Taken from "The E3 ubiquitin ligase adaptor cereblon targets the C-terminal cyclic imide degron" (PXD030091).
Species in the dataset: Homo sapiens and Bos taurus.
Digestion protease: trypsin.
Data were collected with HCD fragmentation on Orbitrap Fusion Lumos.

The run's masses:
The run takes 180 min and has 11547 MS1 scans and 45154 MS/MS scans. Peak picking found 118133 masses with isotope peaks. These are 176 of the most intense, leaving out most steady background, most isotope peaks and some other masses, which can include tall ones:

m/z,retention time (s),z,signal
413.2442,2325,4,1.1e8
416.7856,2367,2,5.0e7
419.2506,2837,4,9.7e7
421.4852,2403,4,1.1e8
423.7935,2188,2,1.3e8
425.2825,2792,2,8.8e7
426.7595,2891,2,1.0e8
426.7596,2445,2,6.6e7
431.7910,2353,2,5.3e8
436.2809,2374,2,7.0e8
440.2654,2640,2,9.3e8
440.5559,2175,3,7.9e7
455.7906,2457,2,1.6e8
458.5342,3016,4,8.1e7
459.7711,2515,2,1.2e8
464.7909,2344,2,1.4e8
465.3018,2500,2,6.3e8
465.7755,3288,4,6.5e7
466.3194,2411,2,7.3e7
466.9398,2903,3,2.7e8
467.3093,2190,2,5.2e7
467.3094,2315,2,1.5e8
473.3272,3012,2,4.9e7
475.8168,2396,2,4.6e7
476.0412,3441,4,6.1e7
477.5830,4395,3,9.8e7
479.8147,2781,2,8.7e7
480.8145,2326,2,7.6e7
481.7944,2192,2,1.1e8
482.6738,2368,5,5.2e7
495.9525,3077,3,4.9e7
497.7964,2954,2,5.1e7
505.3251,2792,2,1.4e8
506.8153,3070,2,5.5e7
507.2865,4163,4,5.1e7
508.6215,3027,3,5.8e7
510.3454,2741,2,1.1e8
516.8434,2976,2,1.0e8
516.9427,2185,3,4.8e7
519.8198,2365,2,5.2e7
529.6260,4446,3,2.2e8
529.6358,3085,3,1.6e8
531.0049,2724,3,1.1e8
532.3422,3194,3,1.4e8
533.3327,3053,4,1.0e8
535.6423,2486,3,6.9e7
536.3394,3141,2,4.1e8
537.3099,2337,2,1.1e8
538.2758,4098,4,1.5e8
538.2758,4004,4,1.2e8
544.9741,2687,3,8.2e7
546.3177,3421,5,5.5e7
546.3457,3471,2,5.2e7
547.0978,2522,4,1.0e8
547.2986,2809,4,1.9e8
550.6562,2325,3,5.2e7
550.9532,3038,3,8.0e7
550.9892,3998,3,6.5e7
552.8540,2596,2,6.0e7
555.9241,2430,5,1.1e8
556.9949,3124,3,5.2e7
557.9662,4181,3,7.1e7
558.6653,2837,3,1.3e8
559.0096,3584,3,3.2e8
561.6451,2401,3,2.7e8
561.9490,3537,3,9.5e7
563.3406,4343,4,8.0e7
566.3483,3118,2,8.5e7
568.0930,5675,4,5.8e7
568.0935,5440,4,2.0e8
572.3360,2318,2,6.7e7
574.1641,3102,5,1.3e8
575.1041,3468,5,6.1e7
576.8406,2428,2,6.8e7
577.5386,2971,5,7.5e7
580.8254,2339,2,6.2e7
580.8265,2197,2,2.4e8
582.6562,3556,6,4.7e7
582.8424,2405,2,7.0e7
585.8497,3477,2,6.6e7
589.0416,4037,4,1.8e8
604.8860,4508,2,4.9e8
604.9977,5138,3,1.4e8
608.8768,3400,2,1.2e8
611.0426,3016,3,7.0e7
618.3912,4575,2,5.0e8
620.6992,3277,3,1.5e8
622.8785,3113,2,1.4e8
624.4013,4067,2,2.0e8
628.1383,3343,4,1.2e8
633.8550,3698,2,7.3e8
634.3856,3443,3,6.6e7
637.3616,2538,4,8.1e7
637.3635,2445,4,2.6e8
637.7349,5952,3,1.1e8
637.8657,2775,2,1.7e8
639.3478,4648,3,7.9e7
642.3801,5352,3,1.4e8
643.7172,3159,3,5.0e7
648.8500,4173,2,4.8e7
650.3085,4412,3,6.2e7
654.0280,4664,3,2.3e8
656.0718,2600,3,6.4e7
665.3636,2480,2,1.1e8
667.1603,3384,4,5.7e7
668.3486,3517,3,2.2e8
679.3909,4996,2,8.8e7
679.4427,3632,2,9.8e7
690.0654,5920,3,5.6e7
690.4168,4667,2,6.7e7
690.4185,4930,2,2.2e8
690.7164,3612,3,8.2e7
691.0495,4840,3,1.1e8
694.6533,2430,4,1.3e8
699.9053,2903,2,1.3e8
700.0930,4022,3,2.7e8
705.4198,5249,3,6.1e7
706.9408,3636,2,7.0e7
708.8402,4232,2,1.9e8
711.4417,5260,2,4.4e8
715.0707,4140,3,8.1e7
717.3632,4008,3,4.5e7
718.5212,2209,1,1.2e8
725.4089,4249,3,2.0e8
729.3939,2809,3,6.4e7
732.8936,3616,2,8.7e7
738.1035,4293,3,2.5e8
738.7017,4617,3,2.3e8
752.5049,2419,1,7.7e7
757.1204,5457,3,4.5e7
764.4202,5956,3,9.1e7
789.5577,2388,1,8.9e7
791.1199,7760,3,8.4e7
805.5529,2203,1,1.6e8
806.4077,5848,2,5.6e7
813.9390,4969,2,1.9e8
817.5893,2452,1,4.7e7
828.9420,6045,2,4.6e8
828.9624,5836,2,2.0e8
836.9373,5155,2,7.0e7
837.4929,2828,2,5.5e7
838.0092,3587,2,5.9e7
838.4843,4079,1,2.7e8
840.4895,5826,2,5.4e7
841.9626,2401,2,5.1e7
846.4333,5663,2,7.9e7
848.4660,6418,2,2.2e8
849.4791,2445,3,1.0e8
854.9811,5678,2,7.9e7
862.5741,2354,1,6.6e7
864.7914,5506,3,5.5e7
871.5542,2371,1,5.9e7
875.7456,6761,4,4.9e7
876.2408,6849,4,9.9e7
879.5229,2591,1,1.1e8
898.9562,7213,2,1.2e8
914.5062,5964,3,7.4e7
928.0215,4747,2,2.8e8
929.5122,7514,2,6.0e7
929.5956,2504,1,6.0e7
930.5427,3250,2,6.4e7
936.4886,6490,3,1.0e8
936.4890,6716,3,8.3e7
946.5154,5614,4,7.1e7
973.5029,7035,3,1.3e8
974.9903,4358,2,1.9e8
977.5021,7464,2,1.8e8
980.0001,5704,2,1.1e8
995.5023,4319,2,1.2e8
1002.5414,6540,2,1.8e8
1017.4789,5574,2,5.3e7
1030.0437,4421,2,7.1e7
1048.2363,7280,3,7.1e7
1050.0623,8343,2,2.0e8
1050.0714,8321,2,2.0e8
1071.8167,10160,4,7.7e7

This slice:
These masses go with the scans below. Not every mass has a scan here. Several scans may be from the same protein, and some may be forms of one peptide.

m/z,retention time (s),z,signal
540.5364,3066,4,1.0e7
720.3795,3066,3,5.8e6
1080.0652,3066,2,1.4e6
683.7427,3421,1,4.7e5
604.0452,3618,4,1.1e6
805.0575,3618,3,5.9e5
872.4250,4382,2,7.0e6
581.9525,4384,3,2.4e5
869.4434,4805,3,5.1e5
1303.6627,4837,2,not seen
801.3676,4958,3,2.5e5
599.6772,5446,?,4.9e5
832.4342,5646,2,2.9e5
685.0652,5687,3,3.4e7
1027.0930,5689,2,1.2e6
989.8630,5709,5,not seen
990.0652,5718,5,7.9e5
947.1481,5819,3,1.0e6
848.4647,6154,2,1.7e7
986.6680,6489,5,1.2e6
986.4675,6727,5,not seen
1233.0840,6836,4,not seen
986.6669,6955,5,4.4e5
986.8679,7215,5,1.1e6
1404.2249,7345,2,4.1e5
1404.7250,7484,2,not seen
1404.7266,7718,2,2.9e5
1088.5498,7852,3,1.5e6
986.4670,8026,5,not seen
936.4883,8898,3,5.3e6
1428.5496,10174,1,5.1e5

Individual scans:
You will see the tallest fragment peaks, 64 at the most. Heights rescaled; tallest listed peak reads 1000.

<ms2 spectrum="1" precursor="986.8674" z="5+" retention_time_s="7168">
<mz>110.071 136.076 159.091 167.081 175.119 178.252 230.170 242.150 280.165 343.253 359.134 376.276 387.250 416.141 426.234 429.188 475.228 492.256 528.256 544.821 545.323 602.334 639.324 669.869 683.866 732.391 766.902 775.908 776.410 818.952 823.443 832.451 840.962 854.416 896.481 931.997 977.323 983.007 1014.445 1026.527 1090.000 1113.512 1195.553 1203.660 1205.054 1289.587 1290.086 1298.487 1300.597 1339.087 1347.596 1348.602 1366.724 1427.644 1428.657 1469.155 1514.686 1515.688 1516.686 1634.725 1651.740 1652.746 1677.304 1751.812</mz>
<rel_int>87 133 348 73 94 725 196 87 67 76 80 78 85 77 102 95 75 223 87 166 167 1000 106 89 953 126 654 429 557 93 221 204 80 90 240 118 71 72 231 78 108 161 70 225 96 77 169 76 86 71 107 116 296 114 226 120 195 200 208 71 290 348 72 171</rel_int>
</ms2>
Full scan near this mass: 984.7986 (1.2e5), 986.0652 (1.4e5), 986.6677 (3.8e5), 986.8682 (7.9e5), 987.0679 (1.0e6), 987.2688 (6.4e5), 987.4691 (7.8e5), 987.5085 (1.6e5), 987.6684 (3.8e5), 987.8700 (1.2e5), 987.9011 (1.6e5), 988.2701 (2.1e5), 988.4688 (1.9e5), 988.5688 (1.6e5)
Proposed sequence: [+229.1629]-K[+229.1629]GELSDDYPSLQAMGWDGNEVGSFHVHSGAWVC[+57.0215]SQFPGYR as its M+1 isotope, probability 65%; [+229.1629]-K[+229.1629]GELSDDYPSLQAMGWDGN[+0.9840]EVGSFHVHSGAWVC[+57.0215]SQFPGYR, probability 20%; anything else, probability 15%
Interpreted peaks (first sequence): 110.07 is imm H | 136.08 is imm Y | 159.09 is imm W | 175.12 is y1 | 230.17 is tag ion | 242.15 is int(LQ) | 359.13 is int(GWD) | 387.25 is b3(2+) | 416.14 is int(DGNE) | 426.23 is int(PSLQ) | 429.19 is int(GSFH) | 475.23 is y4-NH3 | 492.26 is y4 | 544.82 is b6(2+) | 545.32 is b6(2+) M+1 | 602.33 is b7(2+) | 639.32 is y5 | 683.87 is b8(2+) | 732.39 is b9(2+) | 766.90 is b10-H2O(2+) | 775.91 is b10(2+) | 776.41 is b10(2+) M+1 | 823.44 is b11-H2O(2+) | 832.45 is b11(2+) | 854.42 is y7 | 896.48 is b12(2+) | 932.00 is b13(2+) | 1014.45 is y8 | 1090.00 is y19(2+) | 1113.51 is y9 | 1203.66 is b7 | 1289.59 is y23(2+) | 1290.09 is y23(2+) M+1 | 1366.72 is b8 | 1427.64 is y12 | 1428.66 is y12 M+1 | 1514.69 is y13 | 1515.69 is y13 M+1 | 1516.69 is y13 M+2 | 1634.73 is y14-NH3 | 1651.74 is y14 | 1652.75 is y14 M+1

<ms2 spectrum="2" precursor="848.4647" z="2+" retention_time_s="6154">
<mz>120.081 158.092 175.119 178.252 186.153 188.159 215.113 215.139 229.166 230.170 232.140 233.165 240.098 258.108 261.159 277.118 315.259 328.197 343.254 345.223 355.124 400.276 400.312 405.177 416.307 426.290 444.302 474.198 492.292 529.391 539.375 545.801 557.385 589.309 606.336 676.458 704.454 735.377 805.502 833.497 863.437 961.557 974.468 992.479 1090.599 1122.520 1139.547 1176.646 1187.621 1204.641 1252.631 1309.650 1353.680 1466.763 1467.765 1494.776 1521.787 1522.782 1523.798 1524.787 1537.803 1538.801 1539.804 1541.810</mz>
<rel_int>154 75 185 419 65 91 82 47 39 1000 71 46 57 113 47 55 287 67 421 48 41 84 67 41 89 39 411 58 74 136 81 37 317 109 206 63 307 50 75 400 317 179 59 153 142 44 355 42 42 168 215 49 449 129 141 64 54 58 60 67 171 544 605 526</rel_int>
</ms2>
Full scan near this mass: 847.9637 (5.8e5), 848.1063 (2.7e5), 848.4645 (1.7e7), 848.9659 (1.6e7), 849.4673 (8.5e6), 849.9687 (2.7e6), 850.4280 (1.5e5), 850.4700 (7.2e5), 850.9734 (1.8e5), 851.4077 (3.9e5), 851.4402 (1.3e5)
Proposed sequence: [+229.1629]-LTIFEQENFLGR, probability 99%
Interpreted peaks: 120.08 is imm F | 158.09 is y1-NH3 | 175.12 is y1 | 215.11 is y2-NH3 | 215.14 is int(TI) | 230.17 is tag ion | 232.14 is y2 | 233.17 is int(IF-CO) | 240.10 is int(EQ-H2O) | 258.11 is int(EQ) | 261.16 is int(IF) | 277.12 is int(FE) | 315.26 is a1 | 328.20 is y3-NH3 | 343.25 is b1 | 345.22 is y3 | 405.18 is int(FEQ) | 416.31 is a2 | 426.29 is b2-H2O | 444.30 is b2 | 492.29 is y4 | 529.39 is a3 | 539.38 is b3-H2O | 557.39 is b3 | 589.31 is y5-NH3 | 606.34 is y5 | 676.46 is a4 | 704.45 is b4 | 735.38 is y6 | 805.50 is a5 | 833.50 is b5 | 863.44 is y7 | 961.56 is b6 | 974.47 is y8-H2O | 992.48 is y8 | 1090.60 is b7 | 1122.52 is y9-NH3 | 1139.55 is y9 | 1176.65 is a8 | 1187.62 is b8-NH3 | 1204.64 is b8 | 1252.63 is y10 | 1353.68 is y11

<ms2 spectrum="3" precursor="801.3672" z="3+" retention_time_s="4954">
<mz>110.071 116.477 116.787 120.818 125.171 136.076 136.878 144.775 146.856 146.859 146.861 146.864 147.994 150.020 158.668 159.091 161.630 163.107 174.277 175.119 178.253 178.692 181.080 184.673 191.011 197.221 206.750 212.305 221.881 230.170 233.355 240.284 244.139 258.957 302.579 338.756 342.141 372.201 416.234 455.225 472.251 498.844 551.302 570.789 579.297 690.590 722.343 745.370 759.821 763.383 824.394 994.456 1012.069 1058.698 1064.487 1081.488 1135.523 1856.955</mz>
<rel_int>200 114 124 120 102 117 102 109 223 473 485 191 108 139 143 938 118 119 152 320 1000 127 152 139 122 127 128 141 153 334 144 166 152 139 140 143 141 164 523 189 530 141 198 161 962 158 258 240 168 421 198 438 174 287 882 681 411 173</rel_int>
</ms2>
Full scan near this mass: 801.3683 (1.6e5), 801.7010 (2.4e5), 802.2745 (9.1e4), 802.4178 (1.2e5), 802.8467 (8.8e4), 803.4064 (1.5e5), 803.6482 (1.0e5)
Proposed sequence: [+229.1629]-GEYPSWDAWSGNTSYPAER, probability 99%
Interpreted peaks: 136.08 is imm Y | 159.09 is imm W | 175.12 is y1 | 230.17 is tag ion | 416.23 is b2 | 455.23 is y4-NH3 | 472.25 is y4 | 551.30 is a3 | 579.30 is b3 | 722.34 is y6 | 745.37 is b5-H2O | 763.38 is b5 | 994.46 is y9 | 1064.49 is b7 | 1081.49 is y10 | 1135.52 is b8

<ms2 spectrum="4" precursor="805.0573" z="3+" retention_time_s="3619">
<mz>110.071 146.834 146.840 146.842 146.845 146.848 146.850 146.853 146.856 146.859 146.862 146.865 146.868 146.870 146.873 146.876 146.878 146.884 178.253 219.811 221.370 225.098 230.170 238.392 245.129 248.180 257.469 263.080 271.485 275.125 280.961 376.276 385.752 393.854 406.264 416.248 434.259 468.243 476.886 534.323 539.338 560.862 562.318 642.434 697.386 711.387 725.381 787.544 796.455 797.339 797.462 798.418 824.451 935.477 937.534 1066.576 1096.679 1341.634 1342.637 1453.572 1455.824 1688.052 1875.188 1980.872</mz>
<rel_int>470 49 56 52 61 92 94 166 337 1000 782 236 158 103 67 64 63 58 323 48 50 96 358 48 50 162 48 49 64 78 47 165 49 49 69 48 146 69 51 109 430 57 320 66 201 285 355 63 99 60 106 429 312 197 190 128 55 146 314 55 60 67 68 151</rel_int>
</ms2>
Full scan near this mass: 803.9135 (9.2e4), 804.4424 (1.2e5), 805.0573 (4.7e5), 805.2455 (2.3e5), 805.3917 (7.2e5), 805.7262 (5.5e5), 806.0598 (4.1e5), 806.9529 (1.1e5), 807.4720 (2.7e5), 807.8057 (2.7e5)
Proposed sequence: [+229.1629]-GFQYVLEC[+57.0215]DHHSGDYK[+229.1629], probability 99%
Interpreted peaks: 110.07 is imm H | 230.17 is tag ion | 376.28 is y1 | 406.26 is a2 | 416.25 is b2-H2O | 434.26 is b2 | 468.24 is y6(2+) | 534.32 is a3 | 539.34 is y2 | 562.32 is b3 | 697.39 is a4 | 711.39 is y4 | 725.38 is b4 | 796.46 is a5 | 798.42 is y5 | 824.45 is b5 | 935.48 is y6 | 937.53 is b6 | 1066.58 is b7 | 1341.63 is b9

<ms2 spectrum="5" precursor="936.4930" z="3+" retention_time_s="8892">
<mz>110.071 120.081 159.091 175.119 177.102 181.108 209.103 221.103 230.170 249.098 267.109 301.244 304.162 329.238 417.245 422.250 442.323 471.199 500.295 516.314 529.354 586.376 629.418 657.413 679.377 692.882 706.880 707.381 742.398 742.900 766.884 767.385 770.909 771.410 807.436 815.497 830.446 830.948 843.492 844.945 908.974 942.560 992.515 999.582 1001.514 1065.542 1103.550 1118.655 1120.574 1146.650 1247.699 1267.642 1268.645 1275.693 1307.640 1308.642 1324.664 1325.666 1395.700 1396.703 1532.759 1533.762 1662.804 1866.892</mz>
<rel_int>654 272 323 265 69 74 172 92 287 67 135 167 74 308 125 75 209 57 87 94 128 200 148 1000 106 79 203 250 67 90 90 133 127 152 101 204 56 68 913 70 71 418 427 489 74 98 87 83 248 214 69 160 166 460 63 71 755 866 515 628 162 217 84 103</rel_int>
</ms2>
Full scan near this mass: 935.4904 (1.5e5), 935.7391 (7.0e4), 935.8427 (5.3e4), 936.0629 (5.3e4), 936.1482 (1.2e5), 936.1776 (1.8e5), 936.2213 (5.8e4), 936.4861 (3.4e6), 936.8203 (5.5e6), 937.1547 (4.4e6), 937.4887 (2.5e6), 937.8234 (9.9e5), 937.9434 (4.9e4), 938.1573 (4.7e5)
Proposed sequence: [+229.1629]-VLSGAWVGFEHAGFQGQQYVLER, probability 90%
Interpreted peaks: 110.07 is imm H | 120.08 is imm F | 159.09 is imm W | 175.12 is y1 | 181.11 is int(HA-CO) | 209.10 is int(HA) | 230.17 is tag ion | 249.10 is int(EH-H2O) | 267.11 is int(EH) | 301.24 is a1 | 304.16 is y2 | 329.24 is b1 | 417.25 is y3 | 442.32 is b2 | 471.20 is int(GFEH) | 516.31 is y4 | 529.35 is b3 | 586.38 is b4 | 629.42 is a5 | 657.41 is b5 | 679.38 is y5 | 706.88 is b11(2+) | 707.38 is b11(2+) M+1 | 742.40 is b12(2+) | 742.90 is b12(2+) M+1 | 766.88 is y13(2+) | 767.39 is y13(2+) M+1 | 770.91 is b13(2+) | 771.41 is b13(2+) M+1 | 807.44 is y6 | 815.50 is a6 | 843.49 is b6 | 942.56 is b7 | 992.52 is y8 | 999.58 is b8 | 1103.55 is y9-NH3 | 1118.66 is a9 | 1120.57 is y9 | 1146.65 is b9 | 1247.70 is a10 | 1267.64 is y10 | 1268.65 is y10 M+1 | 1275.69 is b10 | 1307.64 is y11-NH3 | 1308.64 is y11-NH3 M+1 | 1324.66 is y11 | 1325.67 is y11 M+1 | 1395.70 is y12 | 1396.70 is y12 M+1 | 1532.76 is y13 | 1533.76 is y13 M+1

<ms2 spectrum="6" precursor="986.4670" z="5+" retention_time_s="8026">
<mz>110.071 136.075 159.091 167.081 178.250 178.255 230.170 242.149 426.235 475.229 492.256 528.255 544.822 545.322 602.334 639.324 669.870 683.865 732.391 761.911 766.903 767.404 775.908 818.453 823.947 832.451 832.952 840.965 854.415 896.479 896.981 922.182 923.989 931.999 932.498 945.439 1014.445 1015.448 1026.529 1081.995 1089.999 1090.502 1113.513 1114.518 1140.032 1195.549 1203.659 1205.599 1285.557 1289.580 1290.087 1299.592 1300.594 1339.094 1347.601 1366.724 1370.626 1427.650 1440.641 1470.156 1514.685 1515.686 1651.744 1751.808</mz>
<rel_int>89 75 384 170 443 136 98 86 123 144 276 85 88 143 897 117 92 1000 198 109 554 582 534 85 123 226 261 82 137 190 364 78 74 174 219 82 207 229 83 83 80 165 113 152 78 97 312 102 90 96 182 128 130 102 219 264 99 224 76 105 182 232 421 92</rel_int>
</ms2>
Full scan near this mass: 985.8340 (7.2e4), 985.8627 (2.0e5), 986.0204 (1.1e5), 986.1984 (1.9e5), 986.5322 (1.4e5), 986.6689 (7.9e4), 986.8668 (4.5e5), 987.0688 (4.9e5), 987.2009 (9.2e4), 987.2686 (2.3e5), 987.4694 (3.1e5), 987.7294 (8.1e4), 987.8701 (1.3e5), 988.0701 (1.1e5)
Proposed sequence: unassigned

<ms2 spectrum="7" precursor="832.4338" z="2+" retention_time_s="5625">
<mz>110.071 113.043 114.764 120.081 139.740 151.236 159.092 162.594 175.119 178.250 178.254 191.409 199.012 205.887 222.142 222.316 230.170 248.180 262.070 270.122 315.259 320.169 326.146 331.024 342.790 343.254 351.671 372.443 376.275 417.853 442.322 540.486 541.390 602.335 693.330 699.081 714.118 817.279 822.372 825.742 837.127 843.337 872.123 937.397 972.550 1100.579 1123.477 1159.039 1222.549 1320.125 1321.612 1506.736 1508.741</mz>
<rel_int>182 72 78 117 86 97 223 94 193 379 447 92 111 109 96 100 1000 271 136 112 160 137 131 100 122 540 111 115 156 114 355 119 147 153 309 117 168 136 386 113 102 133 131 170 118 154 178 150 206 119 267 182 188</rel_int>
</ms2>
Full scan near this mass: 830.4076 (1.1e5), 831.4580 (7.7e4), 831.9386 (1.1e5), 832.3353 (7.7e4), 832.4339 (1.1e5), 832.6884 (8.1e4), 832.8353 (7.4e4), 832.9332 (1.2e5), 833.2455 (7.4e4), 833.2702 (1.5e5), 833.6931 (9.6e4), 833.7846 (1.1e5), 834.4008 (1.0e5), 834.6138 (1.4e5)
Proposed sequence: [+229.1629]-IVVWDEEGFQGR, probability 99%
Interpreted peaks: 120.08 is imm F | 159.09 is imm W | 175.12 is y1 | 230.17 is tag ion | 315.26 is a1 | 343.25 is b1 | 442.32 is b2 | 541.39 is b3 | 693.33 is y6 | 822.37 is y7 | 937.40 is y8 | 1100.58 is b7 | 1123.48 is y9 | 1222.55 is y10 | 1321.61 is y11

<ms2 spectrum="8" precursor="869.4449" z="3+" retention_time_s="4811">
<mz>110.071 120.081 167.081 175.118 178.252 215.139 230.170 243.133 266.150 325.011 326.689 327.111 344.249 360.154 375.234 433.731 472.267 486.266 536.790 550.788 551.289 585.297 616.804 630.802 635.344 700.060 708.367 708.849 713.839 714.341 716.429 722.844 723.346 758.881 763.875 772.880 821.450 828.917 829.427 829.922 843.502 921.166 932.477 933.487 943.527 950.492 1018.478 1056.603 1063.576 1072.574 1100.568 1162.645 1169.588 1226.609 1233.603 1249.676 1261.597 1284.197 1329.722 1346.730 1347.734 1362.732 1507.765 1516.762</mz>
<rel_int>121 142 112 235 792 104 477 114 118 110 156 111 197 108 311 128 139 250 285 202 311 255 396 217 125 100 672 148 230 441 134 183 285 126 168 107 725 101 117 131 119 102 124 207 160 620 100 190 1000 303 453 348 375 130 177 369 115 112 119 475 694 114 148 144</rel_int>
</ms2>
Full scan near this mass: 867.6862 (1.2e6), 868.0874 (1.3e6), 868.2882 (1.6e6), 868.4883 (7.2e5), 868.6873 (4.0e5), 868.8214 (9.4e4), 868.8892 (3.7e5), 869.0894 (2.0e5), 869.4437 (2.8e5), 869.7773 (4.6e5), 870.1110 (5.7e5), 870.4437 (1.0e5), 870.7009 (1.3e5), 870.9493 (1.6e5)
Proposed sequence: [+229.1629]-RHEFTAEC[+57.0215]PSVLELGFETVR, probability 99%
Interpreted peaks: 110.07 is imm H | 120.08 is imm F | 175.12 is y1 | 215.14 is int(LE-CO) | 230.17 is tag ion | 243.13 is int(LE) | 326.69 is b3(2+) | 375.23 is y3 | 486.27 is b6(2+) | 550.79 is b7(2+) | 630.80 is b8(2+) | 635.34 is b3-NH3 | 708.37 is y6 | 713.84 is b10-H2O(2+) | 722.84 is b10(2+) | 723.35 is b10(2+) M+1 | 821.45 is y7 | 828.92 is b12(2+) | 829.43 is b12(2+) M+1 | 829.92 is b12(2+) M+2 | 932.48 is y8-H2O | 950.49 is y8 | 1063.58 is y9 | 1072.57 is a7 | 1100.57 is b7 | 1162.65 is y10 | 1249.68 is y11 | 1346.73 is y12 | 1347.73 is y12 M+1

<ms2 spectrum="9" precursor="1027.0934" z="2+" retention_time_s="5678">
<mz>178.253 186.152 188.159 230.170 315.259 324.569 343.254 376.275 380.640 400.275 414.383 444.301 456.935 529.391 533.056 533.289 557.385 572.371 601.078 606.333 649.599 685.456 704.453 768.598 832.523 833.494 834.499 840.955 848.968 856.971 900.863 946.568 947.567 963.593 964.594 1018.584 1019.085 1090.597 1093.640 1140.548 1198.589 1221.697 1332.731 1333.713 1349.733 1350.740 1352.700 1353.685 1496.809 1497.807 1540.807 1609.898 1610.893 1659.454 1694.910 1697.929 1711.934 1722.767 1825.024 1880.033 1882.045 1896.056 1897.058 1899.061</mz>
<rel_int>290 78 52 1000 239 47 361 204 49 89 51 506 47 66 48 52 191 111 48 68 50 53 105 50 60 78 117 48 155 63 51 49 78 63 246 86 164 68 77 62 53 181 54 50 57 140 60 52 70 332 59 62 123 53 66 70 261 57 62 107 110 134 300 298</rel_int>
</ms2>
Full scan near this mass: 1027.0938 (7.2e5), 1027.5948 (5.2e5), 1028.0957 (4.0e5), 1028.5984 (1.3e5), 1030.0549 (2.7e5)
Relative to scan 2, the neutral mass is about 357.26 Da heavier. The peaks in common include scan 2's b1, b2, b3, b4, b5 and b7. Moved by the same mass: scan 2's y5 to 963.59 (y6 here), y8 to 1349.73 (y9 here), y9 to 1496.81 (y10 here), y10 to 1609.90 (y11 here).
Proposed sequence: [+229.1629]-LTIFEQENFLGRK[+229.1629], probability 99%
Interpreted peaks: 230.17 is tag ion | 315.26 is a1 | 343.25 is b1 | 376.28 is y1 | 444.30 is b2 | 529.39 is a3 | 557.39 is b3 | 572.37 is y3-NH3 | 685.46 is y4-NH3 | 704.45 is b4 | 832.52 is y5-NH3 | 833.49 is b5 | 946.57 is y6-NH3 | 963.59 is y6 | 1018.58 is precursor-NH3(2+) | 1019.09 is precursor-NH3(2+) M+1 | 1090.60 is b7 | 1349.73 is y9 | 1496.81 is y10 | 1609.90 is y11

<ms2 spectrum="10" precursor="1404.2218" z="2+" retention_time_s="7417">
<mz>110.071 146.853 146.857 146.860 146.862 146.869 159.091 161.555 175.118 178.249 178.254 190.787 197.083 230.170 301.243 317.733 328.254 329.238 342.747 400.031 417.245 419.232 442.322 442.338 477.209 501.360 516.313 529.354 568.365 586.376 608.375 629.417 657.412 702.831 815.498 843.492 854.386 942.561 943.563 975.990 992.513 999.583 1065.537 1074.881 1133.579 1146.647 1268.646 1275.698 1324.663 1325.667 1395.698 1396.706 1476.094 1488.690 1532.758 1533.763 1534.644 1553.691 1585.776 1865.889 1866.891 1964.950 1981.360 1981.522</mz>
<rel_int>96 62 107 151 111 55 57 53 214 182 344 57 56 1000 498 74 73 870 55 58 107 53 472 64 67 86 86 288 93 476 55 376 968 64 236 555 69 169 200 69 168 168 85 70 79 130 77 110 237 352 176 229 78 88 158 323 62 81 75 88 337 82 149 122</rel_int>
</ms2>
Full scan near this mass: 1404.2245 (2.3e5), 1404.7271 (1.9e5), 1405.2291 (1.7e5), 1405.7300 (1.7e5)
The same neutral mass as scan 5, in a different charge state, but 25 min earlier. The peaks in common include that scan's b10, y1, y3, y4, y8, y11, y12 and y13.
Proposed sequence: [+229.1629]-VLSGAWVGFEHAGFQGQQYVLER, probability 99%
Interpreted peaks: 110.07 is imm H | 159.09 is imm W | 175.12 is y1 | 230.17 is tag ion | 301.24 is a1 | 329.24 is b1 | 417.25 is y3 | 442.32 is b2 | 477.21 is int(GQQY) | 501.36 is a3 | 516.31 is y4 | 529.35 is b3 | 568.37 is b4-H2O | 586.38 is b4 | 629.42 is a5 | 657.41 is b5 | 815.50 is a6 | 843.49 is b6 | 942.56 is b7 | 943.56 is b7 M+1 | 992.51 is y8 | 999.58 is b8 | 1146.65 is b9 | 1275.70 is b10 | 1324.66 is y11 | 1325.67 is y11 M+1 | 1395.70 is y12 | 1396.71 is y12 M+1 | 1532.76 is y13 | 1865.89 is y16 | 1964.95 is y17

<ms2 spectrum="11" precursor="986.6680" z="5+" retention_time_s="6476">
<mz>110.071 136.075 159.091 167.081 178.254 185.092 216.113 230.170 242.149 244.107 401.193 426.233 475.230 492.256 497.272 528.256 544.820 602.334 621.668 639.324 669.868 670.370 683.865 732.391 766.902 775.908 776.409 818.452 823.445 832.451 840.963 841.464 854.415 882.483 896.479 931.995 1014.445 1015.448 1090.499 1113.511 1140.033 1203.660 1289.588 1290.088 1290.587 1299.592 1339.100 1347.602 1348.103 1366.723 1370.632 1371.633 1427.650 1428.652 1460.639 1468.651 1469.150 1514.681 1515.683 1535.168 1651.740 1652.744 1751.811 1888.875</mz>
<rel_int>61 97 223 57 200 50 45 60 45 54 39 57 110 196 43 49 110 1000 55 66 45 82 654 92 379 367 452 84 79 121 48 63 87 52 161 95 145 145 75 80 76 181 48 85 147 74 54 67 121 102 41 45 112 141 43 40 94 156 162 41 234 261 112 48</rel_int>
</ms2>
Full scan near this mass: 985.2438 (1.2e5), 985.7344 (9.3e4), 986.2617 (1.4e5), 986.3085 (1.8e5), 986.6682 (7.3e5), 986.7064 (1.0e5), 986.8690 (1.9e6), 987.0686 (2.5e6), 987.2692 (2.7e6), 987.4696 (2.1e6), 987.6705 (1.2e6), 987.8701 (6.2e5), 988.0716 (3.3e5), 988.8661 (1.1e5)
Proposed sequence: [+229.1629]-K[+229.1629]GELSDDYPSLQAMGWDGNEVGSFHVHSGAWVC[+57.0215]SQFPGYR, probability 99%
Interpreted peaks: 110.07 is imm H | 136.08 is imm Y | 159.09 is imm W | 167.08 is int(PS-H2O) | 185.09 is int(PS) | 216.11 is int(GW-CO) | 230.17 is tag ion | 242.15 is int(LQ) | 244.11 is int(GW) | 426.23 is int(PSLQ) | 475.23 is y4-NH3 | 492.26 is y4 | 497.27 is int(PSLQA) | 544.82 is b6(2+) | 602.33 is b7(2+) | 639.32 is y5 | 683.87 is b8(2+) | 732.39 is b9(2+) | 766.90 is b10-H2O(2+) | 775.91 is b10(2+) | 776.41 is b10(2+) M+1 | 823.45 is b11-H2O(2+) | 832.45 is b11(2+) | 854.42 is y7 | 896.48 is b12(2+) | 932.00 is b13(2+) | 1014.45 is y8 | 1015.45 is y8 M+1 | 1113.51 is y9 | 1203.66 is b7 | 1289.59 is y23(2+) | 1290.09 is y23(2+) M+1 | 1290.59 is y23(2+) M+2 | 1299.59 is y10 | 1366.72 is b8 | 1370.63 is y11 | 1371.63 is y11 M+1 | 1427.65 is y12 | 1428.65 is y12 M+1 | 1468.65 is y26(2+) | 1469.15 is y26(2+) M+1 | 1514.68 is y13 | 1515.68 is y13 M+1 | 1651.74 is y14 | 1652.74 is y14 M+1

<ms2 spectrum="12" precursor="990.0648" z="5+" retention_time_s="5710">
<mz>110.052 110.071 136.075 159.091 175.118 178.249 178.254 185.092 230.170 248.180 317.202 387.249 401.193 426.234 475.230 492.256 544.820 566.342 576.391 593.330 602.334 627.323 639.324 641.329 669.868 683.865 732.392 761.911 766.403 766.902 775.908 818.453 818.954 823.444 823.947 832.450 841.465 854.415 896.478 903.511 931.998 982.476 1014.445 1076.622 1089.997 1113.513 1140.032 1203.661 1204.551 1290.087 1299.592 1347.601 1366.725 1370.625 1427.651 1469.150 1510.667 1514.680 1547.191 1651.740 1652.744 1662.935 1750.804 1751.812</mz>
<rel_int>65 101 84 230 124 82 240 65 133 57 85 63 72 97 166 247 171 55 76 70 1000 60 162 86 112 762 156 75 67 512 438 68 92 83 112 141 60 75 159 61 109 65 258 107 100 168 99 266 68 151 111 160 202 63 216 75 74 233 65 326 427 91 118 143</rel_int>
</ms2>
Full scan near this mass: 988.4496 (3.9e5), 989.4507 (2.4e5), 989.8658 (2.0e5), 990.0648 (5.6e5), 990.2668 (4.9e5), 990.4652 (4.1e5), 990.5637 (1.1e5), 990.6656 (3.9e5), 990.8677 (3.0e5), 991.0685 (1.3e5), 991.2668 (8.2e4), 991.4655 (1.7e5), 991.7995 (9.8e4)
Compared with scan 11, the neutral mass is about 16.98 Da heavier. The peaks in common include scan 11's y7, y8, y9, y10, y11, y12, y13 and y14.
Proposed sequence: [+229.1629]-K[+229.1629]GELSDDYPSLQAM[+15.9949]GWDGN[+0.9840]EVGSFHVHSGAWVC[+57.0215]SQFPGYR, probability 65%; anything else, probability 35%
Interpreted peaks: 110.07 is imm H | 136.08 is imm Y | 159.09 is imm W | 175.12 is y1 | 185.09 is int(PS) | 230.17 is tag ion | 387.25 is b3(2+) | 426.23 is int(PSLQ) | 475.23 is y4-NH3 | 492.26 is y4 | 544.82 is b6(2+) | 593.33 is b7-H2O(2+) | 602.33 is b7(2+) | 639.32 is y5 | 683.87 is b8(2+) | 732.39 is b9(2+) | 766.90 is b10-H2O(2+) | 775.91 is b10(2+) | 823.44 is b11-H2O(2+) | 823.95 is b11-H2O(2+) M+1 | 832.45 is b11(2+) | 854.42 is y7 | 896.48 is b12(2+) | 932.00 is b13(2+) | 1014.45 is y8 | 1090.00 is y19(2+) | 1113.51 is y9 | 1203.66 is b7 | 1290.09 is y23(2+) | 1299.59 is y10 | 1347.60 is y24(2+) | 1366.73 is b8 | 1370.63 is y11 | 1427.65 is y12 | 1469.15 is y26(2+) | 1514.68 is y13 | 1651.74 is y14 | 1652.74 is y14 M+1 | 1750.80 is y15 | 1751.81 is b28-NH3(2+)

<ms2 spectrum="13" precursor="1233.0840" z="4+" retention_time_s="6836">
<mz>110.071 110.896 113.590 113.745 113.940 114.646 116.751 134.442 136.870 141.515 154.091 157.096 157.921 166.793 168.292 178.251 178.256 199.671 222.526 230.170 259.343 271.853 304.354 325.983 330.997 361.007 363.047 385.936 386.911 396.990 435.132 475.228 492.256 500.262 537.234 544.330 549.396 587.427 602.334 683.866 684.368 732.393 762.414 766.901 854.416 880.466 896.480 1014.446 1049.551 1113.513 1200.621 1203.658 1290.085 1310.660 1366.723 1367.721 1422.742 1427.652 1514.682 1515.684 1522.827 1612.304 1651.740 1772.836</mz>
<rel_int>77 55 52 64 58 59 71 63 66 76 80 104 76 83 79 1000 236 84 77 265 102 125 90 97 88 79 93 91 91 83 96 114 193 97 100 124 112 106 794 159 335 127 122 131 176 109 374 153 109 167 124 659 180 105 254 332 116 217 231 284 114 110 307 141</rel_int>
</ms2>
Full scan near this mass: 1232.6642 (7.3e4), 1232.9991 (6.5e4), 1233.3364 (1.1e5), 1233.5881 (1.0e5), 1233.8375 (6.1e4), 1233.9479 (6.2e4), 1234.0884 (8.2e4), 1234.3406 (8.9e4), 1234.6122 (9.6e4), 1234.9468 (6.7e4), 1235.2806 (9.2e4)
The same neutral mass as scan 11, at another charge, but 6 min later. Shared peaks include scan 11's b12(2+), y4, y7, y8, y9, y12, y13 and y14.
Proposed sequence: [+229.1629]-K[+229.1629]GELSDDYPSLQAMGWDGNEVGSFHVHSGAWVC[+57.0215]SQFPGYR, probability 90%
Interpreted peaks: 110.07 is imm H | 157.10 is int(VG) | 230.17 is tag ion | 475.23 is y4-NH3 | 492.26 is y4 | 587.43 is b1 | 602.33 is b7(2+) | 683.87 is b8(2+) | 732.39 is b9(2+) | 766.90 is b10-H2O(2+) | 854.42 is y7 | 896.48 is b12(2+) | 1014.45 is y8 | 1113.51 is y9 | 1203.66 is b7 | 1366.72 is b8 | 1367.72 is b8 M+1 | 1427.65 is y12 | 1514.68 is y13 | 1515.68 is y13 M+1 | 1651.74 is y14

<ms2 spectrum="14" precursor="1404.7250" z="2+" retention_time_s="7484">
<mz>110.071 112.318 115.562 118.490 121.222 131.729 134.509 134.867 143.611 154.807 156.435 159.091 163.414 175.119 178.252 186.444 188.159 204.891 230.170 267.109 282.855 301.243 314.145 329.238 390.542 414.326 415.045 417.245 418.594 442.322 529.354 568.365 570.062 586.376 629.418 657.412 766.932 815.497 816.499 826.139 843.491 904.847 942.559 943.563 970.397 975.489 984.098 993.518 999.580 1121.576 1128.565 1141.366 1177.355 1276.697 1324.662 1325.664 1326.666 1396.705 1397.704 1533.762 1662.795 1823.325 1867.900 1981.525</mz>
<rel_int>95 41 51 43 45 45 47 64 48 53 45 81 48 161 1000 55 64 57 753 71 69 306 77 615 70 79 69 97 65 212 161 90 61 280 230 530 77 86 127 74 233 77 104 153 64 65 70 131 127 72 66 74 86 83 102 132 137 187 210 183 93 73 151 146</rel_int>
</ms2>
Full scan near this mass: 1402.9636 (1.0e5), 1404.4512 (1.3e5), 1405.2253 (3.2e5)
Proposed sequence: [+229.1629]-VLSGAWVGFEHAGFQGQ[+0.9840]QYVLER, probability 40%; [+229.1629]-VLSGAWVGFEHAGFQGQQ[+0.9840]YVLER, probability 35%; [+229.1629]-VLSGAWVGFEHAGFQ[+0.9840]GQQYVLER, probability 20%
The site of the modification is ambiguous.
Interpreted peaks (first sequence): 110.07 is imm H | 159.09 is imm W | 175.12 is y1 | 230.17 is tag ion | 267.11 is int(EH) | 301.24 is a1 | 329.24 is b1 | 414.33 is a2 | 417.25 is y3 | 442.32 is b2 | 529.35 is b3 | 568.37 is b4-H2O | 586.38 is b4 | 629.42 is a5 | 657.41 is b5 | 815.50 is a6 | 843.49 is b6 | 942.56 is b7 | 975.49 is y8-H2O | 999.58 is b8 | 1662.80 is y14

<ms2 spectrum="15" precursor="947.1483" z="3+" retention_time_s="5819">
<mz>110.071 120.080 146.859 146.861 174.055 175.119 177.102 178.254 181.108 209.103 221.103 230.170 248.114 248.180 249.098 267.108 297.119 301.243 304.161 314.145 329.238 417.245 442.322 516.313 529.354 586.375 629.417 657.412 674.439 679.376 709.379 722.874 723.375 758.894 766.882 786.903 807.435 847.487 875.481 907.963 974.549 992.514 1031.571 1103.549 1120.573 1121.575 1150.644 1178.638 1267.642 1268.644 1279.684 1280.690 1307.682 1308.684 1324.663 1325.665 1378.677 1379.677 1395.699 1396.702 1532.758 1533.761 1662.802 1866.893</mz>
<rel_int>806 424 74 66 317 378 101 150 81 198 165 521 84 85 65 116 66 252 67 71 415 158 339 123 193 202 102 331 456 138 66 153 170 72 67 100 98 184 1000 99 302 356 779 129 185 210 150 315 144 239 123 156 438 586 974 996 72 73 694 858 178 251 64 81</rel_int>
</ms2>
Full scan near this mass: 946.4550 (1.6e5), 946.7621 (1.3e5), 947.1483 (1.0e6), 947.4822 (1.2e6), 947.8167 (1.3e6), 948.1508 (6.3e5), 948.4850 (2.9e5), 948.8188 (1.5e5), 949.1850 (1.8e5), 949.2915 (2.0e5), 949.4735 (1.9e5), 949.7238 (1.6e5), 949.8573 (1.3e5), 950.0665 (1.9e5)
Relative to scan 5, the neutral mass is about 31.97 Da heavier. The peaks in common include scan 5's y6, y8, y9, y10, y11, y12, y13 and y13(2+). Shifted by that mass, divided by the ion's charge: that scan's b8 to 1031.57, b9 to 1178.64, b10 to 1307.68, b11(2+) to 722.87, b13(2+) to 786.90.
Proposed sequence: [+229.1629]-VLSGAW[+31.9898]VGFEHAGFQGQQYVLER, probability 90%
Interpreted peaks: 110.07 is imm H | 120.08 is imm F | 175.12 is y1 | 181.11 is int(HA-CO) | 209.10 is int(HA) | 230.17 is tag ion | 249.10 is int(EH-H2O) | 267.11 is int(EH) | 301.24 is a1 | 304.16 is y2 | 314.15 is int(QGQ) | 329.24 is b1 | 417.25 is y3 | 442.32 is b2 | 516.31 is y4 | 529.35 is b3 | 586.38 is b4 | 629.42 is a5 | 657.41 is b5 | 679.38 is y5 | 722.87 is b11(2+) | 723.38 is b11(2+) M+1 | 766.88 is y13(2+) | 786.90 is b13(2+) | 807.44 is y6 | 847.49 is a6 | 875.48 is b6 | 974.55 is b7 | 992.51 is y8 | 1031.57 is b8 | 1103.55 is y9-NH3 | 1120.57 is y9 | 1121.58 is y9 M+1 | 1150.64 is a9 | 1178.64 is b9 | 1267.64 is y10 | 1268.64 is b21(2+) | 1279.68 is a10 | 1280.69 is a10 M+1 | 1307.68 is b10 | 1308.68 is b10 M+1 | 1324.66 is y11 | 1325.67 is y11 M+1 | 1378.68 is y12-NH3 | 1379.68 is y12-NH3 M+1 | 1395.70 is y12 | 1396.70 is y12 M+1 | 1532.76 is y13 | 1533.76 is y13 M+1

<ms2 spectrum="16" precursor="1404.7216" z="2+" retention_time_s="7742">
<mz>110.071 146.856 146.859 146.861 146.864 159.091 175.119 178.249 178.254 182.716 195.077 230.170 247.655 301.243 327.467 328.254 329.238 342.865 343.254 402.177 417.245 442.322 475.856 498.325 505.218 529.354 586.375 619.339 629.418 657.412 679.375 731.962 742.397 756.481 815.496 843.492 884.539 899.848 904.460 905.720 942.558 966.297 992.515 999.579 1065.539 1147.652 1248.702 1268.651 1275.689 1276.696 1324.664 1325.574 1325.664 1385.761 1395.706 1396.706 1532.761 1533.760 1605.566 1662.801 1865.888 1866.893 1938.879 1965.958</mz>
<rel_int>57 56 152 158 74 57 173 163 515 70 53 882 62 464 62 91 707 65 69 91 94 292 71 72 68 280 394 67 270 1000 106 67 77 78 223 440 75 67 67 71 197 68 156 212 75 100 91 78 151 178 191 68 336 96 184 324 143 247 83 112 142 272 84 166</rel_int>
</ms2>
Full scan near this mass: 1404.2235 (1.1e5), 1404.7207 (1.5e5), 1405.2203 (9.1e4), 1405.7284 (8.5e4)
Relative to scan 5, this peptide measures about 0.97 Da heavier. Shared peaks include scan 5's b7, b8, b10, b12(2+), y1, y3, y5 and y8. Shifted by that mass: that scan's y11 to 1325.66, y13 to 1533.76.
Proposed sequence: [+229.1629]-VLSGAWVGFEHAGFQ[+0.9840]GQQYVLER, probability 70%; [+229.1629]-VLSGAWVGFEHAGFQGQQYVLER as its M+1 isotope, probability 20%
The extra dalton could be deamidation or an isotope peak.
Interpreted peaks (first sequence): 110.07 is imm H | 159.09 is imm W | 175.12 is y1 | 230.17 is tag ion | 301.24 is a1 | 329.24 is b1 | 402.18 is int(SGAW) | 417.25 is y3 | 442.32 is b2 | 529.35 is b3 | 586.38 is b4 | 629.42 is a5 | 657.41 is b5 | 679.38 is y5 | 742.40 is b12(2+) | 815.50 is a6 | 843.49 is b6 | 942.56 is b7 | 992.52 is y8 | 999.58 is b8 | 1065.54 is b18(2+) | 1275.69 is b10 | 1276.70 is b10 M+1 | 1325.66 is y11 | 1395.71 is precursor-H2O(2+) | 1533.76 is y13 | 1662.80 is y14 | 1866.89 is y16 | 1965.96 is y17

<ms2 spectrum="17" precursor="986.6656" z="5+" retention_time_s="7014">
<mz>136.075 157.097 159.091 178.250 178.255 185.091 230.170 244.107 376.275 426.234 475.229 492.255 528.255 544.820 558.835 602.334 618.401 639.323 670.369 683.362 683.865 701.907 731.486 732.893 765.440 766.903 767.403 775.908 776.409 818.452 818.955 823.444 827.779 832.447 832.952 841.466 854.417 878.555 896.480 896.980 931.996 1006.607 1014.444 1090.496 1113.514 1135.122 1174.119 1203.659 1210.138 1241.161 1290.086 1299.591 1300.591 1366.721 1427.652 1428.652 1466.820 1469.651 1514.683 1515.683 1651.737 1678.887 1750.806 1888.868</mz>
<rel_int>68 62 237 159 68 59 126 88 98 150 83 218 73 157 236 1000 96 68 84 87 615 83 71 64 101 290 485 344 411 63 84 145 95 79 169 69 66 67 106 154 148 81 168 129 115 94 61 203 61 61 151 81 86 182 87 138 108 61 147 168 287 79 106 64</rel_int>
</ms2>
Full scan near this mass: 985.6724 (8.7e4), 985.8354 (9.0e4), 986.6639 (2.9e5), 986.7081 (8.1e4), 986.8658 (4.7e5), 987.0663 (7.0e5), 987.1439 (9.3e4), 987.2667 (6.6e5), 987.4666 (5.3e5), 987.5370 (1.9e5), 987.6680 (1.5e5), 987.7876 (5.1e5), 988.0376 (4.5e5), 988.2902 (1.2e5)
The same precursor as scan 11, but 9 min later. Shared peaks include that scan's y5, y7, y8, y9, y10, y12, y13 and y14.
Proposed sequence: [+229.1629]-K[+229.1629]GELSDDYPSLQAMGWDGNEVGSFHVHSGAWVC[+57.0215]SQFPGYR, probability 90%
Interpreted peaks: 136.08 is imm Y | 157.10 is int(VG) | 159.09 is imm W | 185.09 is int(PS) | 230.17 is tag ion | 244.11 is int(GW) | 426.23 is int(PSLQ) | 475.23 is y4-NH3 | 492.26 is y4 | 544.82 is b6(2+) | 602.33 is b7(2+) | 639.32 is y5 | 683.87 is b8(2+) | 766.90 is b10-H2O(2+) | 767.40 is b10-H2O(2+) M+1 | 775.91 is b10(2+) | 776.41 is b10(2+) M+1 | 823.44 is b11-H2O(2+) | 832.45 is b11(2+) | 854.42 is y7 | 896.48 is b12(2+) | 896.98 is b12(2+) M+1 | 932.00 is b13(2+) | 1014.44 is y8 | 1113.51 is y9 | 1203.66 is b7 | 1299.59 is y10 | 1300.59 is y10 M+1 | 1366.72 is b8 | 1427.65 is y12 | 1428.65 is y12 M+1 | 1514.68 is y13 | 1515.68 is y13 M+1 | 1651.74 is y14 | 1750.81 is y15

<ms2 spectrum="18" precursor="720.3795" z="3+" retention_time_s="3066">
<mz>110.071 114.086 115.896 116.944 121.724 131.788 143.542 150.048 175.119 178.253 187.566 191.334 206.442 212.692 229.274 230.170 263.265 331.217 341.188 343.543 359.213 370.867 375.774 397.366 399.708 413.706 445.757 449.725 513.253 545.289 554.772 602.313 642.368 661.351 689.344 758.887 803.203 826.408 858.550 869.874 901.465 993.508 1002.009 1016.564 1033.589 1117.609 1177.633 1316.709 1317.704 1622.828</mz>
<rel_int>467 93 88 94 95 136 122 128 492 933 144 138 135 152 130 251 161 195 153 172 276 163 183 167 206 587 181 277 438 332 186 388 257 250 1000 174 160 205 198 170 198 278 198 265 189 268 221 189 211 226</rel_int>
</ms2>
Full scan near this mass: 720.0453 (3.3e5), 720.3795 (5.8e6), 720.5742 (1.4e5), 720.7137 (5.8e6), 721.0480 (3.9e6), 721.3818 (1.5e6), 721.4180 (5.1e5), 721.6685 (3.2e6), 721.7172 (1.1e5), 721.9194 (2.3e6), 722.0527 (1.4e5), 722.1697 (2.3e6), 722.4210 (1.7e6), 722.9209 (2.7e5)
Proposed sequence: [+229.1629]-EWGSHAQTFQVQSIRR, probability 99%
Interpreted peaks: 110.07 is imm H | 175.12 is y1 | 230.17 is tag ion | 331.22 is y2 | 359.21 is b1 | 413.71 is b5(2+) | 513.25 is b7(2+) | 545.29 is b2 | 554.77 is b8-H2O(2+) | 602.31 is b3 | 642.37 is y5-NH3 | 661.35 is a4 | 689.34 is b4 | 826.41 is b5 | 1016.56 is y8-NH3 | 1033.59 is y8 | 1117.61 is y9-NH3 | 1316.71 is y11-NH3 | 1317.70 is y11-NH3 M+1

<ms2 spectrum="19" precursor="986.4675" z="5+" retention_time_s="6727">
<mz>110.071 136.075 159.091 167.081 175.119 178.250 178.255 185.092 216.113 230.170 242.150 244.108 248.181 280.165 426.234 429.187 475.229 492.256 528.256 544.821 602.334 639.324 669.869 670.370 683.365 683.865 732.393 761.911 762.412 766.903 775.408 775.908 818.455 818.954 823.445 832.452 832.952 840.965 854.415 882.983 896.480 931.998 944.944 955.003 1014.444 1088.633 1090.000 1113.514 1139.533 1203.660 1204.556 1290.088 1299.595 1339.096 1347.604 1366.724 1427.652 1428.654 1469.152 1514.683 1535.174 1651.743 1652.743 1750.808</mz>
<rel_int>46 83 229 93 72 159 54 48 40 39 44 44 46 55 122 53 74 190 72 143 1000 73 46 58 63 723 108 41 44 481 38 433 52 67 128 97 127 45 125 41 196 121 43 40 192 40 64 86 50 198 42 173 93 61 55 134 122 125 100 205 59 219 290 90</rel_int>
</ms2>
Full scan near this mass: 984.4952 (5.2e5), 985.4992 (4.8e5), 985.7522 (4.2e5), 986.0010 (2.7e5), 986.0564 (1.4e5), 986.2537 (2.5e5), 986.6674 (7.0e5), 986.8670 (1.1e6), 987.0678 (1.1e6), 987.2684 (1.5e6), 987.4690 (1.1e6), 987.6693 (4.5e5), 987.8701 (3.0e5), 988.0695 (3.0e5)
Compared with scan 17, the neutral mass is about 0.99 Da lighter. The peaks in common include scan 17's y7, y8, y9, y10, y12, y13, y14 and y15.
Proposed sequence: [+229.1629]-K[+229.1629]GELSDDYPSLQAM[+15.9949]GWDGN[-17.0265]EVGSFHVHSGAWVC[+57.0215]SQFPGYR, probability 65%; anything else, probability 35%
Interpreted peaks: 110.07 is imm H | 136.08 is imm Y | 159.09 is imm W | 167.08 is int(PS-H2O) | 175.12 is y1 | 185.09 is int(PS) | 216.11 is int(GW-CO) | 230.17 is tag ion | 242.15 is int(LQ) | 244.11 is int(GW) | 426.23 is int(PSLQ) | 429.19 is int(GSFH) | 475.23 is y4-NH3 | 492.26 is y4 | 544.82 is b6(2+) | 602.33 is b7(2+) | 639.32 is y5 | 683.87 is b8(2+) | 732.39 is b9(2+) | 766.90 is b10-H2O(2+) | 775.91 is b10(2+) | 823.45 is b11-H2O(2+) | 832.45 is b11(2+) | 832.95 is b11(2+) M+1 | 854.42 is y7 | 896.48 is b12(2+) | 932.00 is b13(2+) | 1014.44 is y8 | 1088.63 is b6 | 1090.00 is y19(2+) | 1113.51 is y9 | 1139.53 is y20(2+) | 1203.66 is b7 | 1299.60 is y10 | 1366.72 is b8 | 1427.65 is y12 | 1428.65 is y12 M+1 | 1514.68 is y13 | 1651.74 is y14 | 1652.74 is y14 M+1 | 1750.81 is y15

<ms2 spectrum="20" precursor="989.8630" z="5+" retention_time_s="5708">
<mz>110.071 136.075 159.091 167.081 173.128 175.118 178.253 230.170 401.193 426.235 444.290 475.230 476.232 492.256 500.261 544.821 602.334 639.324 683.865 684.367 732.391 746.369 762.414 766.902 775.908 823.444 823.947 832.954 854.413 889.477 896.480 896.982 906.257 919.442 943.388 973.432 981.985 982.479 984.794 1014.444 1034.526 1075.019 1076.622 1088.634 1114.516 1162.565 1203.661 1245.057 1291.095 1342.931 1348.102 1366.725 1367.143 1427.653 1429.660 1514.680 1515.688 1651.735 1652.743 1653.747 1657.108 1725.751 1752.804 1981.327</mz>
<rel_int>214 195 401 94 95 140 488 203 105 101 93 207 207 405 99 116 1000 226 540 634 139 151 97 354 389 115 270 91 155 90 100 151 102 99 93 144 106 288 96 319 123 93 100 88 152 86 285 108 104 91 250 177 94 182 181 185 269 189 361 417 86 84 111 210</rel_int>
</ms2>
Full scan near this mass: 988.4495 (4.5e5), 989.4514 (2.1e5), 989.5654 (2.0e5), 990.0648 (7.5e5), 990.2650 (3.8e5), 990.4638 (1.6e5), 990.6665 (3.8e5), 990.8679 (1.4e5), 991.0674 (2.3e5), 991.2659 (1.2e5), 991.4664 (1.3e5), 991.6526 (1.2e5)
Against scan 13, the neutral mass is about 15.97 Da heavier. Recurring here: that scan's b9(2+), b12(2+), y4, y7, y8, y12, y13 and y14.
Proposed sequence: [+229.1629]-K[+229.1629]GELSDDYPSLQAM[+15.9949]GWDGNEVGSFHVHSGAWVC[+57.0215]SQFPGYR, probability 90%
Interpreted peaks: 110.07 is imm H | 136.08 is imm Y | 159.09 is imm W | 175.12 is y1 | 230.17 is tag ion | 426.24 is int(PSLQ) | 475.23 is y4-NH3 | 492.26 is y4 | 544.82 is b6(2+) | 602.33 is b7(2+) | 639.32 is y5 | 683.87 is b8(2+) | 684.37 is b8(2+) M+1 | 732.39 is b9(2+) | 766.90 is b10-H2O(2+) | 775.91 is b10(2+) | 823.44 is b11-H2O(2+) | 854.41 is y7 | 896.48 is b12(2+) | 896.98 is b12(2+) M+1 | 1014.44 is y8 | 1088.63 is b6 | 1203.66 is b7 | 1366.73 is b8 | 1427.65 is y12 | 1514.68 is y13 | 1515.69 is y13 M+1 | 1651.74 is y14 | 1652.74 is y14 M+1 | 1653.75 is y14 M+2

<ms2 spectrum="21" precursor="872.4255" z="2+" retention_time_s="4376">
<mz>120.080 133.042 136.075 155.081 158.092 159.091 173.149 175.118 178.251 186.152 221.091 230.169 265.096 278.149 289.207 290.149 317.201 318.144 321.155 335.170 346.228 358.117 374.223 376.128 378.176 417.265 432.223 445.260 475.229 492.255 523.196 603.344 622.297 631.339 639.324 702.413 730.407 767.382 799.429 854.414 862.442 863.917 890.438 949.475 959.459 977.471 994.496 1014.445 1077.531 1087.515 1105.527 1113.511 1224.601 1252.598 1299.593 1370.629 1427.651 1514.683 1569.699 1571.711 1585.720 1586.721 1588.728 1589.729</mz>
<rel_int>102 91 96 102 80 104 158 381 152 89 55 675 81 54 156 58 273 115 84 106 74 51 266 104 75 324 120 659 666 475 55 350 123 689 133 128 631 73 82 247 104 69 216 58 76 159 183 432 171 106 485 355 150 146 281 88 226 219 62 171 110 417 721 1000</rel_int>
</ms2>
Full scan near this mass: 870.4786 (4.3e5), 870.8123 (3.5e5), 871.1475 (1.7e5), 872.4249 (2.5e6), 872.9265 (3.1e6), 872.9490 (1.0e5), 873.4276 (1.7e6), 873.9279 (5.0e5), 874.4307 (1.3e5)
Relative to scan 17, the neutral mass is about 3185.46 Da lighter. Shared peaks include scan 17's y4, y5, y7, y8, y9, y10 and y12.
Proposed sequence: [+229.1629]-SGAWVC[+57.0215]SQFPGYR, probability 99%
Interpreted peaks: 120.08 is imm F | 133.04 is imm C(cam) | 136.08 is imm Y | 155.08 is int(PG) | 158.09 is y1-NH3 | 159.09 is imm W | 175.12 is y1 | 221.09 is int(GY) | 230.17 is tag ion | 289.21 is a1 | 317.20 is b1 | 318.14 is int(PGY) | 321.16 is y2-NH3 | 346.23 is a2 | 358.12 is int(C[+57.0215]SQ-H2O) | 374.22 is b2 | 376.13 is int(C[+57.0215]SQ) | 378.18 is y3-NH3 | 417.27 is a3 | 445.26 is b3 | 475.23 is y4-NH3 | 492.26 is y4 | 523.20 is int(C[+57.0215]SQF) | 603.34 is a4 | 622.30 is y5-NH3 | 631.34 is b4 | 639.32 is y5 | 702.41 is a5 | 730.41 is b5 | 767.38 is y6 | 854.41 is y7 | 862.44 is a6 | 863.92 is precursor-NH3(2+) | 890.44 is b6 | 949.48 is a7 | 959.46 is b7-H2O | 977.47 is b7 | 1014.45 is y8 | 1077.53 is a8 | 1087.52 is b8-H2O | 1105.53 is b8 | 1113.51 is y9 | 1224.60 is a9 | 1252.60 is b9 | 1299.59 is y10 | 1370.63 is y11 | 1427.65 is y12

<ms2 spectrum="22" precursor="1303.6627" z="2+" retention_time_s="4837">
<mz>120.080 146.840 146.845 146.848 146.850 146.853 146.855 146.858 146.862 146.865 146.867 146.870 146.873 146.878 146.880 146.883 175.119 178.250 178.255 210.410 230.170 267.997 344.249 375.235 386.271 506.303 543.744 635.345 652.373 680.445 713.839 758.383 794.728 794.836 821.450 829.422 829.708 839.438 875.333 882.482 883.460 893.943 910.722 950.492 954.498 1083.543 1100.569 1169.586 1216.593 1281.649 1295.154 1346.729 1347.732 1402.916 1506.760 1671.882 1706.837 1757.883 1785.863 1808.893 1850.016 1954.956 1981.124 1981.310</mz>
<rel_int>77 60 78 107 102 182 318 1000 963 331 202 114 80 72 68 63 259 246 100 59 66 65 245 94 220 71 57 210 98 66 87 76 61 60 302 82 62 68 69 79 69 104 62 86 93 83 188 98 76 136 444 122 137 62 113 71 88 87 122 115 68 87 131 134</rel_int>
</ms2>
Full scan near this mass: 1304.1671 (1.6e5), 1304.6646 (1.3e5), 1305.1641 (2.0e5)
The same neutral mass as scan 8, at another charge and at about the same time. Shared peaks include that scan's b7, y1, y3, y7, y8 and y12.
Proposed sequence: [+229.1629]-RHEFTAEC[+57.0215]PSVLELGFETVR, probability 90%
Interpreted peaks: 120.08 is imm F | 175.12 is y1 | 230.17 is tag ion | 375.24 is y3 | 386.27 is b1 | 506.30 is b2-NH3 | 635.35 is b3-NH3 | 652.37 is b3 | 713.84 is b10-H2O(2+) | 821.45 is y7 | 882.48 is b5-H2O | 883.46 is b5-NH3 | 950.49 is y8 | 954.50 is b6-NH3 | 1083.54 is b7-NH3 | 1100.57 is b7 | 1295.15 is precursor-NH3(2+) | 1346.73 is y12 | 1347.73 is y12 M+1 | 1506.76 is y13 | 1706.84 is y15 | 1757.88 is a13 | 1785.86 is b13 | 1954.96 is y17

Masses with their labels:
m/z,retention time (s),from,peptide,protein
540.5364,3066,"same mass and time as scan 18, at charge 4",[+229.1629]-EWGSHAQTFQVQSIRR,CRYBA4
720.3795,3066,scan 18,[+229.1629]-EWGSHAQTFQVQSIRR,CRYBA4
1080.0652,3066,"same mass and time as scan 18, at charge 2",[+229.1629]-EWGSHAQTFQVQSIRR,CRYBA4
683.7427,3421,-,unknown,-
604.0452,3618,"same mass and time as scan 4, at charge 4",[+229.1629]-GFQYVLEC[+57.0215]DHHSGDYK[+229.1629],CRYBA4
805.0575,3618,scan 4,[+229.1629]-GFQYVLEC[+57.0215]DHHSGDYK[+229.1629],CRYBA4
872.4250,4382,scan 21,[+229.1629]-SGAWVC[+57.0215]SQFPGYR,CRYBA4
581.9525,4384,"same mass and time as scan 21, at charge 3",[+229.1629]-SGAWVC[+57.0215]SQFPGYR,CRYBA4
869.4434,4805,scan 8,[+229.1629]-RHEFTAEC[+57.0215]PSVLELGFETVR,CRYBA4
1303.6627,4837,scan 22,[+229.1629]-RHEFTAEC[+57.0215]PSVLELGFETVR,CRYBA4
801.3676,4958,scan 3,[+229.1629]-GEYPSWDAWSGNTSYPAER,CRYBA4
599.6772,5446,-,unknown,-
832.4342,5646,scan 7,[+229.1629]-IVVWDEEGFQGR,CRYBA4
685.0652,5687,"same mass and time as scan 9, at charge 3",[+229.1629]-LTIFEQENFLGRK[+229.1629],CRYBA4
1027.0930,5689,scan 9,[+229.1629]-LTIFEQENFLGRK[+229.1629],CRYBA4
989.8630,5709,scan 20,[+229.1629]-K[+229.1629]GELSDDYPSLQAM[+15.9949]GWDGNEVGSFHVHSGAWVC[+57.0215]SQFPGYR,CRYBA4
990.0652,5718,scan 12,[+229.1629]-K[+229.1629]GELSDDYPSLQAM[+15.9949]GWDGN[+0.9840]EVGSFHVHSGAWVC[+57.0215]SQFPGYR (uncertain),"CRYBA4, if the peptide is right"
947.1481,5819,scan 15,[+229.1629]-VLSGAW[+31.9898]VGFEHAGFQGQQYVLER,CRYBA4
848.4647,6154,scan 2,[+229.1629]-LTIFEQENFLGR,CRYBA4
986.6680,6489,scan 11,[+229.1629]-K[+229.1629]GELSDDYPSLQAMGWDGNEVGSFHVHSGAWVC[+57.0215]SQFPGYR,CRYBA4
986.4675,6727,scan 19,[+229.1629]-K[+229.1629]GELSDDYPSLQAM[+15.9949]GWDGN[-17.0265]EVGSFHVHSGAWVC[+57.0215]SQFPGYR (uncertain),"CRYBA4, if the peptide is right"
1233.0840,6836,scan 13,[+229.1629]-K[+229.1629]GELSDDYPSLQAMGWDGNEVGSFHVHSGAWVC[+57.0215]SQFPGYR,CRYBA4
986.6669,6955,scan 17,[+229.1629]-K[+229.1629]GELSDDYPSLQAMGWDGNEVGSFHVHSGAWVC[+57.0215]SQFPGYR,CRYBA4
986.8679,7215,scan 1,[+229.1629]-K[+229.1629]GELSDDYPSLQAMGWDGNEVGSFHVHSGAWVC[+57.0215]SQFPGYR as its M+1 isotope (modification uncertain),CRYBA4
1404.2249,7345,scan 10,[+229.1629]-VLSGAWVGFEHAGFQGQQYVLER,CRYBA4
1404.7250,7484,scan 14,[+229.1629]-VLSGAWVGFEHAGFQGQ[+0.9840]QYVLER (site uncertain),CRYBA4
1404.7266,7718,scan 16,[+229.1629]-VLSGAWVGFEHAGFQ[+0.9840]GQQYVLER (uncertain),CRYBA4
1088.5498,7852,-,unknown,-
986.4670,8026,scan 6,unknown,-
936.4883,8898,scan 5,[+229.1629]-VLSGAWVGFEHAGFQGQQYVLER,CRYBA4
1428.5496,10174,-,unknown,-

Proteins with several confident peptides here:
- Scans 1, 2, 3, 4, 5, 7, 8, 9, 10, 11, 13, 14, 15, 16, 17, 18, 20, 21 and 22: 10 peptides of Beta-crystallin A4 (CRYBA4, P11842). These scans cover residues 28-59, 63-104, 121-188 and 192-207 of its 210 residues. Scans 12 and 19 may belong here too.